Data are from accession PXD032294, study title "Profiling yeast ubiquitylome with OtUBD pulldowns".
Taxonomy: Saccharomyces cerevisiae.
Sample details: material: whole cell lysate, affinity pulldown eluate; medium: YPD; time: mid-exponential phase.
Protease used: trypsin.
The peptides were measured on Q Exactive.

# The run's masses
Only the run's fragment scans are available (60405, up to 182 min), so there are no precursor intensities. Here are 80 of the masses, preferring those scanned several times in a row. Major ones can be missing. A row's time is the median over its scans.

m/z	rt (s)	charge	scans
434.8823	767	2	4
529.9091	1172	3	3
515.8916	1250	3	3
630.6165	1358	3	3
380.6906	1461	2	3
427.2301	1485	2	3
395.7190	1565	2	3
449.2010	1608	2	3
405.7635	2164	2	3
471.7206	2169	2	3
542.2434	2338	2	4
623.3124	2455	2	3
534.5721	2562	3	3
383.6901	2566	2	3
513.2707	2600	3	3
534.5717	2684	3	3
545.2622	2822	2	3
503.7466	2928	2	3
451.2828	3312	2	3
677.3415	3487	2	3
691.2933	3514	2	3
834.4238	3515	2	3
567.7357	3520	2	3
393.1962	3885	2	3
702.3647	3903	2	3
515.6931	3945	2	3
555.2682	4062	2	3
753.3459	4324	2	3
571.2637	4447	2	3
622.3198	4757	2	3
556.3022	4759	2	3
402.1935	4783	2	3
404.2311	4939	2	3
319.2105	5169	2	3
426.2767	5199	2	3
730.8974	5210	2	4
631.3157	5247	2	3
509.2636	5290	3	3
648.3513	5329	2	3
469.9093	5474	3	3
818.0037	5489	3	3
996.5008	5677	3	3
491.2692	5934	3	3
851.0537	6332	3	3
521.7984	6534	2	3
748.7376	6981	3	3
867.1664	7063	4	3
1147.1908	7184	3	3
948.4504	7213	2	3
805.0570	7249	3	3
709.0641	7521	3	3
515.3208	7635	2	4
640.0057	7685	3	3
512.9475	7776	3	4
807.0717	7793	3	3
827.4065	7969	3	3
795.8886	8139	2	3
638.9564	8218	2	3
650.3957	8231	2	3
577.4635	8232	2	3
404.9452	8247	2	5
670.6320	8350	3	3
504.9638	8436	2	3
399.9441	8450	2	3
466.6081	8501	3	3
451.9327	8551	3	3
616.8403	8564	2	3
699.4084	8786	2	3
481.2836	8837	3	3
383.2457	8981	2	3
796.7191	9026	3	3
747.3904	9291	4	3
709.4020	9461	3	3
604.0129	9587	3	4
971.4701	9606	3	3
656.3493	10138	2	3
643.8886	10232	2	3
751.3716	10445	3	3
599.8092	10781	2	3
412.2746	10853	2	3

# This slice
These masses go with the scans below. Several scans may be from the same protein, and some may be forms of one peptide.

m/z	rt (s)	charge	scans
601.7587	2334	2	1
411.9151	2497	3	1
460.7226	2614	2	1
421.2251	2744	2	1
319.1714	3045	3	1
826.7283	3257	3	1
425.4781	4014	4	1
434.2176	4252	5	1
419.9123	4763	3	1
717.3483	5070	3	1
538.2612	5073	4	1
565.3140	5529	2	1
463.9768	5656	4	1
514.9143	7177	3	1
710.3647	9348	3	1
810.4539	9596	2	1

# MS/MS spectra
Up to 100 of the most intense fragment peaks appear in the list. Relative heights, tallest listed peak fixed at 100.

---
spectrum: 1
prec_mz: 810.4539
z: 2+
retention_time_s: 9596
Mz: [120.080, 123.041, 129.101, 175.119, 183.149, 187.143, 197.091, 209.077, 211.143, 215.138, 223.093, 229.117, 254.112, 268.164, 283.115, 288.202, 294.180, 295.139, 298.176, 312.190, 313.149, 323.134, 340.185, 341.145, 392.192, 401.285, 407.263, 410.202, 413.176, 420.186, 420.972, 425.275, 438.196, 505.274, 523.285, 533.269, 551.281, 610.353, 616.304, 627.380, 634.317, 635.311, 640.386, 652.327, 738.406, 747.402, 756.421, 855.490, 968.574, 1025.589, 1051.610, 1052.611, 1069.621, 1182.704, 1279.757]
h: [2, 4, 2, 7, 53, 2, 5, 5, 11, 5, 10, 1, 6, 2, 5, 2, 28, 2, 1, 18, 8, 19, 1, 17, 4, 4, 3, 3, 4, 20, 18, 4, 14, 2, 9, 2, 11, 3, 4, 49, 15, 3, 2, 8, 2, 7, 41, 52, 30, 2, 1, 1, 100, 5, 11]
Candidates: unknown

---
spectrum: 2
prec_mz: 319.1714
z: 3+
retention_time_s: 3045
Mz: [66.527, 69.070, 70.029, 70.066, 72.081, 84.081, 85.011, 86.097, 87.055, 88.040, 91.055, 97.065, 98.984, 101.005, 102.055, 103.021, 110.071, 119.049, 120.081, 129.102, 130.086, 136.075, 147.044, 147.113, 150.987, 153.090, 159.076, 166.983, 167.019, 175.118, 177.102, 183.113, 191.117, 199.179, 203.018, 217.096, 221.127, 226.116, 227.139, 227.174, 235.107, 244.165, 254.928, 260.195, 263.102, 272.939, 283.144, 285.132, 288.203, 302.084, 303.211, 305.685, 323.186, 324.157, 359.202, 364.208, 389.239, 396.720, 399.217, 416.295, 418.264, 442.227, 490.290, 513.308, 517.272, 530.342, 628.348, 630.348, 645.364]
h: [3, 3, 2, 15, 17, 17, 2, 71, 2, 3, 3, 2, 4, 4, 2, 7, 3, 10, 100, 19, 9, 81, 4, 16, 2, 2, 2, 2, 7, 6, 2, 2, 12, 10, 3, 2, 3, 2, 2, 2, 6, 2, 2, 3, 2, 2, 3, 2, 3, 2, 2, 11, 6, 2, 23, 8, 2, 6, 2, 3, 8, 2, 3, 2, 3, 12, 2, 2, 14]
Candidates:
1. YFDNIRK | 0.99
From: Pre-mRNA-splicing factor ATP-dependent RNA helicase PRP43 (PRP43, P53131)
Assignments:
m/z 147.113: y1
m/z 303.211: y2
m/z 416.295: y3
m/z 530.342: y4
m/z 645.364: y5
m/z 323.186: y5++
m/z 396.720: y6++
m/z 129.102: y1-H2O
m/z 130.086: y1-NH3
m/z 513.308: y4-NH3
m/z 283.144: a2
m/z 235.107: internal FD-CO
m/z 263.102: internal FD
m/z 84.081: immonium K-NH3
m/z 86.097: immonium L/I
m/z 87.055: immonium N
m/z 88.040: immonium D
m/z 120.081: immonium F
m/z 136.075: immonium Y

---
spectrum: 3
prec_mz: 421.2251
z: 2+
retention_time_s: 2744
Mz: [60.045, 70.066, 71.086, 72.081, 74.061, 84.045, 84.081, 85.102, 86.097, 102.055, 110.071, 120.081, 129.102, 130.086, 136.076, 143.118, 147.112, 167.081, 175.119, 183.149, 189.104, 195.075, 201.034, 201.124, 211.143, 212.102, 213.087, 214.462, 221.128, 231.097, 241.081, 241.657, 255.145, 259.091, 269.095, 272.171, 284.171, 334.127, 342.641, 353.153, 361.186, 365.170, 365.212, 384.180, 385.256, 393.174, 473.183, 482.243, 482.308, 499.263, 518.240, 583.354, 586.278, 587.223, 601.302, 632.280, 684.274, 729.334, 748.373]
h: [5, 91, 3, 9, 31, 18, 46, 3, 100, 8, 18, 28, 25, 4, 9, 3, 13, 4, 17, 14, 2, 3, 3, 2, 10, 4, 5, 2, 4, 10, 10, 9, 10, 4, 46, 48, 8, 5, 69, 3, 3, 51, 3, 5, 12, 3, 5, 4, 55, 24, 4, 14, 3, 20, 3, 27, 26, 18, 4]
Candidates:
1. EETPLPR | 0.99
From: Heme-responsive zinc finger transcription factor HAP1 (HAP1, P0CE41)
Assignments:
m/z 175.119: y1
m/z 272.171: y2
m/z 385.256: y3
m/z 482.308: y4
m/z 241.657: y4++
m/z 583.354: y5
m/z 259.091: b2
m/z 255.145: y2-NH3
m/z 241.081: b2-H2O
m/z 102.055: a1
m/z 231.097: a2
m/z 70.066: immonium P
m/z 74.061: immonium T
m/z 84.045: immonium E-H2O
m/z 86.097: immonium L/I

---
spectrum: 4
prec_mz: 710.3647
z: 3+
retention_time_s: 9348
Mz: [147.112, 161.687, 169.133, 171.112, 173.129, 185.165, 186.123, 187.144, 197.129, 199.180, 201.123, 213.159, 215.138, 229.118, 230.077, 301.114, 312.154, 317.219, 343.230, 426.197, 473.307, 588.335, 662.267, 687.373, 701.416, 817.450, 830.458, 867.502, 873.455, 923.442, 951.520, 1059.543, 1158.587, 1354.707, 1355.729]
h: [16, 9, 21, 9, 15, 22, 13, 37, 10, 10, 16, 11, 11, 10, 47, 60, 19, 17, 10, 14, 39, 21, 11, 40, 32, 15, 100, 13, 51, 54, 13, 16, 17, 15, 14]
Candidates:
1. NDAVDFLPVDNVEIDGVGIK | 0.99
From: Heme-responsive zinc finger transcription factor HAP1 (HAP1, P0CE41)
Assignments:
m/z 147.112: y1
m/z 317.219: y3
m/z 473.307: y5
m/z 588.335: y6
m/z 701.416: y7
m/z 830.458: y8
m/z 1158.587: y11
m/z 1354.707: y13
m/z 230.077: b2
m/z 301.114: b3
m/z 169.133: internal PV-CO
m/z 171.112: internal AV
m/z 197.129: internal PV
m/z 201.123: internal VE-CO
m/z 229.118: internal VE
m/z 312.154: internal PVD
m/z 426.197: internal PVDN

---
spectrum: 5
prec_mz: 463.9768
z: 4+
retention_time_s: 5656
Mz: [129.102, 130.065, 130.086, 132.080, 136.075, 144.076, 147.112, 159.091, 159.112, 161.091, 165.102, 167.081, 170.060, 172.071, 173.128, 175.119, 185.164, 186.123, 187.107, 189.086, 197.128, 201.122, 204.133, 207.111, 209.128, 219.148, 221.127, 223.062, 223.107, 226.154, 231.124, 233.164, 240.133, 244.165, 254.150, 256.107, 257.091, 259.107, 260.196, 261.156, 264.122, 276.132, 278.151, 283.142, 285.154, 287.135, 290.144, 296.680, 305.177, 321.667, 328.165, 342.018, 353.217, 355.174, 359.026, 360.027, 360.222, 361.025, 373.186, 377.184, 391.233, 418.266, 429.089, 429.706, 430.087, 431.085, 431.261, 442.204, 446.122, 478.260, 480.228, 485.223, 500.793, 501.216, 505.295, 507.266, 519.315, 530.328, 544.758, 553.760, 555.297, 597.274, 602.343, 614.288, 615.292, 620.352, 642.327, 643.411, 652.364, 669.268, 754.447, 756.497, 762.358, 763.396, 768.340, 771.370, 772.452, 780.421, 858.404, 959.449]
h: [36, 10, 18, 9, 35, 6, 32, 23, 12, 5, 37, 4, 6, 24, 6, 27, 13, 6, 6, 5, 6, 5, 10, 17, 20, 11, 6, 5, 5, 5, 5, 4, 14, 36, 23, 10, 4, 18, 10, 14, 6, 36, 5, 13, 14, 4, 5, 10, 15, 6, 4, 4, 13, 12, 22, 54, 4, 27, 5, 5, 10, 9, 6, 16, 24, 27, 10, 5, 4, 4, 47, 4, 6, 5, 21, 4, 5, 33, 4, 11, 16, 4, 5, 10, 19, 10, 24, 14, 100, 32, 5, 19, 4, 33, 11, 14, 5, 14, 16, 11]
Candidates:
1. WSVLSSSFTSESHKDR | 0.99
From: Serine/threonine-protein kinase Haspin homolog ALK1 (ALK1, P43633)
Assignments:
m/z 175.119: y1
m/z 290.144: y2
m/z 555.297: y4
m/z 278.151: y4++
m/z 642.327: y5
m/z 321.667: y5++
m/z 771.370: y6
m/z 858.404: y7
m/z 429.706: y7++
m/z 959.449: y8
m/z 480.228: y8++
m/z 553.760: y9++
m/z 597.274: y10++
m/z 373.186: b3
m/z 377.184: y6-H2O++
m/z 544.758: y9-H2O++
m/z 256.107: b2-H2O
m/z 355.174: b3-H2O
m/z 159.091: immonium W
Probable second peptide in the scan: FQFSSALK (2+), giving y1 147.112, y2 260.196, b2 276.132, y4 418.266, y5 505.295, y6 652.364, y7 780.421

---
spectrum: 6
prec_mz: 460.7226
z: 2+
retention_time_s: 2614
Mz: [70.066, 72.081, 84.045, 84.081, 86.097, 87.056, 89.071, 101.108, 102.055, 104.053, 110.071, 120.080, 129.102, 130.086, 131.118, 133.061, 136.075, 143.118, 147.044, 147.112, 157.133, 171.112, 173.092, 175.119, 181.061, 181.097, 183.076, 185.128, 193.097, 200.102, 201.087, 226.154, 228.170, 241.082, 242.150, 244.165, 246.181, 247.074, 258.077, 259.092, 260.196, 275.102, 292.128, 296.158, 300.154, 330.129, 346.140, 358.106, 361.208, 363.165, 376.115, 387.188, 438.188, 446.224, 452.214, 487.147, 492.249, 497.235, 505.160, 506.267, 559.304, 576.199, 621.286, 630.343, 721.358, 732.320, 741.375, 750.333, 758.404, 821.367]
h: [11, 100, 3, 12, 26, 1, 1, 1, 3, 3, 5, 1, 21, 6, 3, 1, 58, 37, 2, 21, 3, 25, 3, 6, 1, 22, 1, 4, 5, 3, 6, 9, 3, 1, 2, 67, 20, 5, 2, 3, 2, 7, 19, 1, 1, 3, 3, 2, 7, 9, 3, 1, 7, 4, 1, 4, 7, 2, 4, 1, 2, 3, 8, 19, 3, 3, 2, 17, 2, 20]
Candidates:
1. VAEEMDVK | 0.99
From: Pre-mRNA-splicing factor ATP-dependent RNA helicase PRP43 (PRP43, P53131)
Assignments:
m/z 147.112: y1
m/z 246.181: y2
m/z 361.208: y3
m/z 492.249: y4
m/z 621.286: y5
m/z 750.333: y6
m/z 821.367: y7
m/z 171.112: b2
m/z 300.154: b3
m/z 129.102: y1-H2O
m/z 130.086: y1-NH3
m/z 228.170: y2-H2O
m/z 732.320: y6-H2O
m/z 143.118: a2
m/z 452.214: parent-NH3++
m/z 173.092: internal AE-CO
m/z 183.076: internal AE-H2O
m/z 201.087: internal AE
m/z 241.082: internal EE-H2O
m/z 247.074: internal MD
m/z 259.092: internal EE
m/z 330.129: internal AEE
m/z 346.140: internal MDV
m/z 358.106: internal EMD-H2O
m/z 376.115: internal EMD
m/z 505.160: internal EEMD
m/z 72.081: immonium V
m/z 84.045: immonium E-H2O
m/z 84.081: immonium K-NH3
m/z 101.108: immonium K
m/z 102.055: immonium E
m/z 104.053: immonium M

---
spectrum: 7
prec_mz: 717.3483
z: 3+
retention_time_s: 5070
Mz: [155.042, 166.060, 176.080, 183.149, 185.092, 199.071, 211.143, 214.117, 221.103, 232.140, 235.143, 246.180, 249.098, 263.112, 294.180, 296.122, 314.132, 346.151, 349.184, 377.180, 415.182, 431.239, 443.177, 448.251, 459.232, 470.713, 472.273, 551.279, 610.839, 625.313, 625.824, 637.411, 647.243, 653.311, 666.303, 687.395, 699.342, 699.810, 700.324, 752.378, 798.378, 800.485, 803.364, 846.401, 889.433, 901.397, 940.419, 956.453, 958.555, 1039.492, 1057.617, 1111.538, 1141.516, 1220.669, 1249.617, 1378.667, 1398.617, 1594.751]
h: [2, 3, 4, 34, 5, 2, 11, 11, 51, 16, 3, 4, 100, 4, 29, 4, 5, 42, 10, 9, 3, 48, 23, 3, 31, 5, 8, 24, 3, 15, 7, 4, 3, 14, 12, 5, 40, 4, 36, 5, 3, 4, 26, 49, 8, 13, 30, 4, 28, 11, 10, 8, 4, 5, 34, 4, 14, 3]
Candidates:
1. [Gln->pyro-Glu]-QHPLPSEEPLVHHDAGEFK | 0.99
From: Pre-mRNA-splicing factor ATP-dependent RNA helicase PRP43 (PRP43, P53131)
Assignments:
m/z 294.180: y2
m/z 551.279: y5
m/z 666.303: y6
m/z 803.364: y7
m/z 940.419: y8
m/z 470.713: y8++
m/z 1039.492: y9
m/z 1249.617: y11
m/z 625.313: y11++
m/z 1378.667: y12
m/z 1594.751: y14
m/z 846.401: y15++
m/z 249.098: b2
m/z 346.151: b3
m/z 459.232: b4
m/z 901.397: b8
m/z 1111.538: b10
m/z 221.103: a2
m/z 431.239: a4
m/z 183.149: internal PL-CO
m/z 185.092: internal PS
m/z 211.143: internal PL
m/z 296.122: internal PSE-H2O
m/z 314.132: internal PSE
m/z 443.177: internal PSEE
m/z 653.311: internal PLPSEE

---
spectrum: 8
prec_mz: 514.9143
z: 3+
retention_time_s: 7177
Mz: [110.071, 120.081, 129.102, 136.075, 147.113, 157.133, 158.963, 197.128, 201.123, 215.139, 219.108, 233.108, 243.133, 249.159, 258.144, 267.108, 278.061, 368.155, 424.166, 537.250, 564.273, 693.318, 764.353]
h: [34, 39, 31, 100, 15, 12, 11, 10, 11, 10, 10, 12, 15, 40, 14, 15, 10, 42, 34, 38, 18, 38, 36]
Candidates:
1. HETPVEALELC[Methylthio]QK | 0.99
From: Heme-responsive zinc finger transcription factor HAP1 (HAP1, P0CE41)
Assignments:
m/z 147.113: y1
m/z 424.166: y3
m/z 537.250: y4
m/z 267.108: b2
m/z 368.155: b3
m/z 233.108: b4++
m/z 564.273: b5
m/z 693.318: b6
m/z 764.353: b7
m/z 129.102: y1-H2O
m/z 258.144: y2-NH3
m/z 197.128: internal PV
m/z 215.139: internal LE-CO
m/z 243.133: internal LE
m/z 278.061: internal C[Methylthio]Q
m/z 110.071: immonium H

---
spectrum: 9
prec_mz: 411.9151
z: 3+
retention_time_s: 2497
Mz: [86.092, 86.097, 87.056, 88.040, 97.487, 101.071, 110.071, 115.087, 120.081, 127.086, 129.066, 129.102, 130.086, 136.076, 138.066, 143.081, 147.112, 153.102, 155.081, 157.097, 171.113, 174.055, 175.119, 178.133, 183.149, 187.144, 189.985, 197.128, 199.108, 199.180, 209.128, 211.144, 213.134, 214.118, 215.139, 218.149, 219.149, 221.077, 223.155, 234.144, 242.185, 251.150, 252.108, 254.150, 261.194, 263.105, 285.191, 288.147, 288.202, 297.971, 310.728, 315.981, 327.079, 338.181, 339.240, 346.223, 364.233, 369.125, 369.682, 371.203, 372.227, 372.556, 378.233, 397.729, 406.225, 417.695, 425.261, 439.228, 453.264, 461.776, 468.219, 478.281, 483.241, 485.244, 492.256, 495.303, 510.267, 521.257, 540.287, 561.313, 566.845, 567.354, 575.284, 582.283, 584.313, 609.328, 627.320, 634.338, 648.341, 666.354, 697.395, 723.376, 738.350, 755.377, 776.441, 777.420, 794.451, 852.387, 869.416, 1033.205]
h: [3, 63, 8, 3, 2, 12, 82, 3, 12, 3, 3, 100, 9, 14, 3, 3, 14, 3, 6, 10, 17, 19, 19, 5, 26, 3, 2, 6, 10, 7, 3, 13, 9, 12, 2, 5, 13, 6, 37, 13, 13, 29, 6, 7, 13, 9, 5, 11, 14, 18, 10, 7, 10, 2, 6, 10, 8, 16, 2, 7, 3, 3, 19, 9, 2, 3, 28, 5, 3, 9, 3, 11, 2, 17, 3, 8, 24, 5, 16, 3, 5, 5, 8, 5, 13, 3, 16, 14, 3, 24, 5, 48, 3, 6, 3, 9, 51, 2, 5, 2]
Candidates:
1. TPLKPLVNHSK | 0.99
From: Serine/threonine-protein kinase Haspin homolog ALK1 (ALK1, P43633)
Assignments:
m/z 147.112: y1
m/z 234.144: y2
m/z 371.203: y3
m/z 485.244: y4
m/z 584.313: y5
m/z 697.395: y6
m/z 794.451: y7
m/z 397.729: y7++
m/z 461.776: y8++
m/z 566.845: y10++
m/z 378.233: y10+++
m/z 199.108: b2
m/z 129.102: y1-H2O
m/z 130.086: y1-NH3
m/z 468.219: y4-NH3
m/z 776.441: y7-H2O
m/z 777.420: y7-NH3
m/z 453.264: y8-NH3++
m/z 171.113: a2
m/z 339.240: internal PLK
m/z 561.313: internal PLVNH
m/z 648.341: internal PLVNHS
m/z 86.097: immonium L/I
m/z 87.056: immonium N
m/z 110.071: immonium H
Probable second peptide in the scan: HILNQSDHLR (3+), giving y1 175.119, b2 251.150, y2 288.202, b3 364.233, y3 425.261, y4 540.287, y5 627.320, y6 755.377, y7 869.416

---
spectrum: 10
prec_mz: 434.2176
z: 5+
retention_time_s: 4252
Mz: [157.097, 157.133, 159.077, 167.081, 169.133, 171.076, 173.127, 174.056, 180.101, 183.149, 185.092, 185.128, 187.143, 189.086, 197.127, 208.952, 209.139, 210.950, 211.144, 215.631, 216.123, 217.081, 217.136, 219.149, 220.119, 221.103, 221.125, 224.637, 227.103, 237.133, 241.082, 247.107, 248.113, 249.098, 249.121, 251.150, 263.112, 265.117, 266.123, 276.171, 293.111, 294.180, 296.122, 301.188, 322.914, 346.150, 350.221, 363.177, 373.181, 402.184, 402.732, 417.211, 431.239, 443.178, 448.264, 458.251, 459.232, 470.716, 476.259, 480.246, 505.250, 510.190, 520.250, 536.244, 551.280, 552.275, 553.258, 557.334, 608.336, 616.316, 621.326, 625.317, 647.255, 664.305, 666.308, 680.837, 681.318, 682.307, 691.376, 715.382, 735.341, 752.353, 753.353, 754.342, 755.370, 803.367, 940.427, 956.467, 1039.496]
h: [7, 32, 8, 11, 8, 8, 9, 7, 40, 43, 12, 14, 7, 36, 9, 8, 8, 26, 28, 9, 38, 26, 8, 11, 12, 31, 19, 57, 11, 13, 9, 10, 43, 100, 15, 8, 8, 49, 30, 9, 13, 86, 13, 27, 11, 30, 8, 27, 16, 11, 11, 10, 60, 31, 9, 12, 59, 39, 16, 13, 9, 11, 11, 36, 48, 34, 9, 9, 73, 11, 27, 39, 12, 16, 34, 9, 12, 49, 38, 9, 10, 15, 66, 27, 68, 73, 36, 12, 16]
Relative to scan 7, the neutral mass is about 17.03 Da heavier. Recurring here: that scan's y2, y5, y6, y7, y8, y8++, y9 and y11++. Shifted by that mass: that scan's b2 to 266.123, b3 to 363.177, b4 to 476.259.
Candidates:
1. QHPLPSEEPLVHHDAGEFK | 0.99
From: Pre-mRNA-splicing factor ATP-dependent RNA helicase PRP43 (PRP43, P53131)
Assignments:
m/z 294.180: y2
m/z 480.246: y4
m/z 551.280: y5
m/z 666.308: y6
m/z 803.367: y7
m/z 402.184: y7++
m/z 940.427: y8
m/z 470.716: y8++
m/z 1039.496: y9
m/z 520.250: y9++
m/z 625.317: y11++
m/z 417.211: y11+++
m/z 266.123: b2
m/z 363.177: b3
m/z 476.259: b4
m/z 276.171: y2-H2O
m/z 616.316: y11-H2O++
m/z 680.837: y12-H2O++
m/z 681.318: y12-NH3++
m/z 248.113: b2-H2O
m/z 249.098: b2-NH3
m/z 346.150: b3-NH3
m/z 458.251: b4-H2O
m/z 459.232: b4-NH3
m/z 448.264: a4
m/z 443.178: internal PSEE

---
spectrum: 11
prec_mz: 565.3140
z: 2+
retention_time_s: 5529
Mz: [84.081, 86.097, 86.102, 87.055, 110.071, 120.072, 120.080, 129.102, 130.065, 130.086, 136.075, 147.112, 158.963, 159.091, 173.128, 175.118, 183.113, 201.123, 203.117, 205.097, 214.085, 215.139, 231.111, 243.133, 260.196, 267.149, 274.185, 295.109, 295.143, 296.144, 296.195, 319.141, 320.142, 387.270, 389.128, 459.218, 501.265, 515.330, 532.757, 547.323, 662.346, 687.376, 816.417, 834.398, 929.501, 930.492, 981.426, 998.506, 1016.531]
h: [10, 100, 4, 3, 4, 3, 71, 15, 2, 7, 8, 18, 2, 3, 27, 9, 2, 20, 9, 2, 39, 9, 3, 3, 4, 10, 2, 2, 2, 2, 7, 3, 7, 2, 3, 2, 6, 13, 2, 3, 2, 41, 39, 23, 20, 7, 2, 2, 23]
Candidates:
1. ISLEGDQLVR | 0.99
From: Pre-mRNA-splicing factor ATP-dependent RNA helicase PRP43 (PRP43, P53131)
Assignments:
m/z 175.118: y1
m/z 274.185: y2
m/z 387.270: y3
m/z 515.330: y4
m/z 687.376: y6
m/z 816.417: y7
m/z 929.501: y8
m/z 1016.531: y9
m/z 201.123: b2
m/z 183.113: b2-H2O
m/z 296.195: b3-H2O
m/z 173.128: a2
m/z 215.139: internal LE-CO
m/z 243.133: internal LE
m/z 86.097: immonium L/I

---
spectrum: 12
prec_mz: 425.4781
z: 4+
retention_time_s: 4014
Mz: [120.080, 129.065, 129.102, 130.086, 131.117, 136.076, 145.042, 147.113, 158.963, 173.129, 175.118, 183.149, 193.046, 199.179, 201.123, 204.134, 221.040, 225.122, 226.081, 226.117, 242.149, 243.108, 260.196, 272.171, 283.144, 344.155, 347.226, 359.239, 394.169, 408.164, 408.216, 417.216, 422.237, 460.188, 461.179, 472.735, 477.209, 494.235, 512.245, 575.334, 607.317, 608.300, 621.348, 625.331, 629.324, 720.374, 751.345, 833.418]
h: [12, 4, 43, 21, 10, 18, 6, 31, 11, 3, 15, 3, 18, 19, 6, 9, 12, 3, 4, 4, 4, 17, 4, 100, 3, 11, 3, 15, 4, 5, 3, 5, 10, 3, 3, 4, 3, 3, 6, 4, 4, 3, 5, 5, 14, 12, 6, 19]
Candidates:
1. NQTPALLQPDHHSLK | 0.99
From: Serine/threonine-protein kinase Haspin homolog ALK1 (ALK1, P43633)
Assignments:
m/z 147.113: y1
m/z 260.196: y2
m/z 347.226: y3
m/z 621.348: y5
m/z 833.418: y7
m/z 417.216: y7++
m/z 243.108: b2
m/z 344.155: b3
m/z 512.245: b5
m/z 625.331: b6
m/z 608.300: b11++
m/z 129.102: y1-H2O
m/z 130.086: y1-NH3
m/z 408.216: y7-H2O++
m/z 472.735: y8-NH3++
m/z 720.374: y13-NH3++
m/z 226.081: b2-NH3
m/z 494.235: b5-H2O
m/z 607.317: b6-H2O

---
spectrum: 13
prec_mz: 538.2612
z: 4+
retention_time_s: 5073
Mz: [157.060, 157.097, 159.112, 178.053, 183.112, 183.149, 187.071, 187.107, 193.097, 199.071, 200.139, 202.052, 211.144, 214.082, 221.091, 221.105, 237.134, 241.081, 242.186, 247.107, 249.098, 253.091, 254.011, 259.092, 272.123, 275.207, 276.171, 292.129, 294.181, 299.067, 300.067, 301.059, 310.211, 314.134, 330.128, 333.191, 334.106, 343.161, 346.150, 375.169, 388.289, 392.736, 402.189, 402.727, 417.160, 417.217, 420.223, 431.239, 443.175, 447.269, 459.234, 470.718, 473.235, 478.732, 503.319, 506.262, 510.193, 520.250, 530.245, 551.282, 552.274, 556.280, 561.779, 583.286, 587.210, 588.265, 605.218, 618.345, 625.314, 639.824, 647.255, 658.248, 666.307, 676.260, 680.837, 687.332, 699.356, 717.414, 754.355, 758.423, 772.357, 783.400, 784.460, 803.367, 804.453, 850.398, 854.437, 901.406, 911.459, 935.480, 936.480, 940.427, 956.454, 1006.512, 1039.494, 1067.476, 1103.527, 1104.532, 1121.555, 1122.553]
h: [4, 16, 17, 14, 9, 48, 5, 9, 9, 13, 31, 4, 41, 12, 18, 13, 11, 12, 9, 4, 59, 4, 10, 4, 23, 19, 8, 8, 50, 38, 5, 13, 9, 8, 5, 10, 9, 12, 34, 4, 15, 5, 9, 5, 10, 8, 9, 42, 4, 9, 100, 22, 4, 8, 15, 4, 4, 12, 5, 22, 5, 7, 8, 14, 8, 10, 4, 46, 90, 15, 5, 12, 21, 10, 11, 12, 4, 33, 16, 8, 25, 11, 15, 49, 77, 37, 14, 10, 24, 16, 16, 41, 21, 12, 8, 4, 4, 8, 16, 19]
The same neutral mass as scan 7, in a different charge state and at about the same time. Shared peaks include scan 7's y2, y5, y6, y7, y8, y8++, y9 and y11++.
Candidates:
1. [Gln->pyro-Glu]-QHPLPSEEPLVHHDAGEFK | 0.99
From: Pre-mRNA-splicing factor ATP-dependent RNA helicase PRP43 (PRP43, P53131)
Assignments:
m/z 294.181: y2
m/z 551.282: y5
m/z 666.307: y6
m/z 803.367: y7
m/z 402.189: y7++
m/z 940.427: y8
m/z 470.718: y8++
m/z 1039.494: y9
m/z 520.250: y9++
m/z 625.314: y11++
m/z 417.217: y11+++
m/z 754.355: y13++
m/z 249.098: b2
m/z 346.150: b3
m/z 459.234: b4
m/z 556.280: b5
m/z 772.357: b7
m/z 901.406: b8
m/z 276.171: y2-H2O
m/z 680.837: y12-H2O++
m/z 221.105: a2
m/z 431.239: a4
m/z 310.211: internal PLV
m/z 314.134: internal PSE
m/z 443.175: internal PSEE
m/z 447.269: internal PLVH
m/z 699.356: internal PLVHHD

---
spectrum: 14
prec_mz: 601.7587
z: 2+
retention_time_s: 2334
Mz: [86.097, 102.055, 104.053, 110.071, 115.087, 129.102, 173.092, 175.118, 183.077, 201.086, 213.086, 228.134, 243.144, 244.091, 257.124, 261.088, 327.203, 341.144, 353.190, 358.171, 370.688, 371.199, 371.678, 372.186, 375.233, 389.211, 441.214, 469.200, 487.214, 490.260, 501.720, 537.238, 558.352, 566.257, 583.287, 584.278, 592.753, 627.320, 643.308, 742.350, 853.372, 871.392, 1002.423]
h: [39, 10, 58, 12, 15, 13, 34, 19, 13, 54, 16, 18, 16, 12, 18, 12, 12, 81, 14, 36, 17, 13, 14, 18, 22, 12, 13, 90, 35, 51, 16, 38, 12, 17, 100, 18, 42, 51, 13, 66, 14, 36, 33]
Candidates:
1. EAMEDHDLSR | 0.99
From: Pre-mRNA-splicing factor ATP-dependent RNA helicase PRP43 (PRP43, P53131)
Assignments:
m/z 175.118: y1
m/z 375.233: y3
m/z 490.260: y4
m/z 627.320: y5
m/z 742.350: y6
m/z 371.678: y6++
m/z 871.392: y7
m/z 1002.423: y8
m/z 501.720: y8++
m/z 537.238: y9++
m/z 201.086: b2
m/z 853.372: y7-H2O
m/z 183.077: b2-H2O
m/z 102.055: a1
m/z 173.092: a2
m/z 592.753: parent-H2O++
m/z 261.088: internal ME
m/z 86.097: immonium L/I
m/z 104.053: immonium M
m/z 110.071: immonium H

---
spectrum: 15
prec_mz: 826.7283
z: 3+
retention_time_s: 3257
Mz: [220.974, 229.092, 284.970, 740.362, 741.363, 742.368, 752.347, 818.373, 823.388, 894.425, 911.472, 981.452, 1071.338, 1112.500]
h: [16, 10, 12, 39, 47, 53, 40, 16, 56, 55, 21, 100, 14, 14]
Candidates:
1. KANPSTNPTLNNNMSAATTNSSSR | 0.90
From: Heme-responsive zinc finger transcription factor HAP1 (HAP1, P0CE41)
Assignments:
m/z 752.347: y7
m/z 823.388: y8
m/z 894.425: y9
m/z 981.452: y10
m/z 1112.500: y11
m/z 911.472: b9
m/z 740.362: b14-H2O++
m/z 229.092: internal NN

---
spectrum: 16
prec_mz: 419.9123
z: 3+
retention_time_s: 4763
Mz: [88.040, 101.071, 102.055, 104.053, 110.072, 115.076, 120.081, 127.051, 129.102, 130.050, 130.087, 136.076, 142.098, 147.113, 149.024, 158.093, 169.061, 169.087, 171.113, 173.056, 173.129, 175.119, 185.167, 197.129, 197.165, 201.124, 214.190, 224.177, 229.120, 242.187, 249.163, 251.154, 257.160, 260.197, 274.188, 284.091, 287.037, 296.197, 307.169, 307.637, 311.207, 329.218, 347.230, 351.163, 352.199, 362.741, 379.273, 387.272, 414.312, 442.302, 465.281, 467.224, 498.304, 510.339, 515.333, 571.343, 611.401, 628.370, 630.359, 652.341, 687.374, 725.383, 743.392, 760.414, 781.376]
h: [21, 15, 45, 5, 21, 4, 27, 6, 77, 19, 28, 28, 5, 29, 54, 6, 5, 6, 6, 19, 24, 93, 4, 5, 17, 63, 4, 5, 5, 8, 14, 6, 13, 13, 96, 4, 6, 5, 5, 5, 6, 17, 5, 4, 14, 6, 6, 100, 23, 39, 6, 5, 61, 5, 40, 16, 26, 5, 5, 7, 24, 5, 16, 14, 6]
Relative to scan 11, this peptide measures about 128.10 Da heavier. Recurring here: scan 11's y1, y2, y3, y4 and y6. Moved by the same mass: that scan's b2 to 329.218 (b3 here).
Candidates:
1. KISLEGDQLVR | 0.99
From: Pre-mRNA-splicing factor ATP-dependent RNA helicase PRP43 (PRP43, P53131)
Assignments:
m/z 175.119: y1
m/z 274.188: y2
m/z 387.272: y3
m/z 515.333: y4
m/z 630.359: y5
m/z 687.374: y6
m/z 242.187: b2
m/z 329.218: b3
m/z 442.302: b4
m/z 571.343: b5
m/z 628.370: b6
m/z 743.392: b7
m/z 158.093: y1-NH3
m/z 257.160: y2-NH3
m/z 498.304: y4-NH3
m/z 307.169: y5-NH3++
m/z 224.177: b2-H2O
m/z 311.207: b3-H2O
m/z 725.383: b7-H2O
m/z 214.190: a2
m/z 173.056: internal GD
m/z 173.129: internal IS-CO
m/z 201.124: internal IS
m/z 88.040: immonium D
m/z 101.071: immonium Q
m/z 102.055: immonium E

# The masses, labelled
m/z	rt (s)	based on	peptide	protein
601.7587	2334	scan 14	EAMEDHDLSR	PRP43
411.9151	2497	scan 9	TPLKPLVNHSK	ALK1
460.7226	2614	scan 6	VAEEMDVK	PRP43
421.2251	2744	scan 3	EETPLPR	HAP1
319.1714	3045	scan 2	YFDNIRK	PRP43
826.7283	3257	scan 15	KANPSTNPTLNNNMSAATTNSSSR	HAP1
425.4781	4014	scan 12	NQTPALLQPDHHSLK	ALK1
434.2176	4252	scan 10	QHPLPSEEPLVHHDAGEFK	PRP43
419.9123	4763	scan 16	KISLEGDQLVR	PRP43
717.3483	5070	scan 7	[Gln->pyro-Glu]-QHPLPSEEPLVHHDAGEFK	PRP43
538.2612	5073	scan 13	[Gln->pyro-Glu]-QHPLPSEEPLVHHDAGEFK	PRP43
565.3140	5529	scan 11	ISLEGDQLVR	PRP43
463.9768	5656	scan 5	WSVLSSSFTSESHKDR	ALK1
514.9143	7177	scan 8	HETPVEALELC[Methylthio]QK	HAP1
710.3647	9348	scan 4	NDAVDFLPVDNVEIDGVGIK	HAP1
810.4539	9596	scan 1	unknown	-

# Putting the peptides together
- Scans 2, 6, 7, 10, 11, 13, 14 and 16: 6 peptides of Pre-mRNA-splicing factor ATP-dependent RNA helicase PRP43 (PRP43, P53131). These scans cover residues 33-51, 160-167, 199-208, 322-332 and 644-650 of its 767 residues.
- Scans 3, 4, 8 and 15: 4 peptides of Heme-responsive zinc finger transcription factor HAP1 (HAP1, P0CE41). These scans cover residues 316-322, 610-622, 725-748 and 1455-1474 of its 1502 residues.
- Scans 5, 9 and 12: 3 peptides of Serine/threonine-protein kinase Haspin homolog ALK1 (ALK1, P43633). These scans cover residues 118-133, 225-235 and 279-293 of its 760 residues.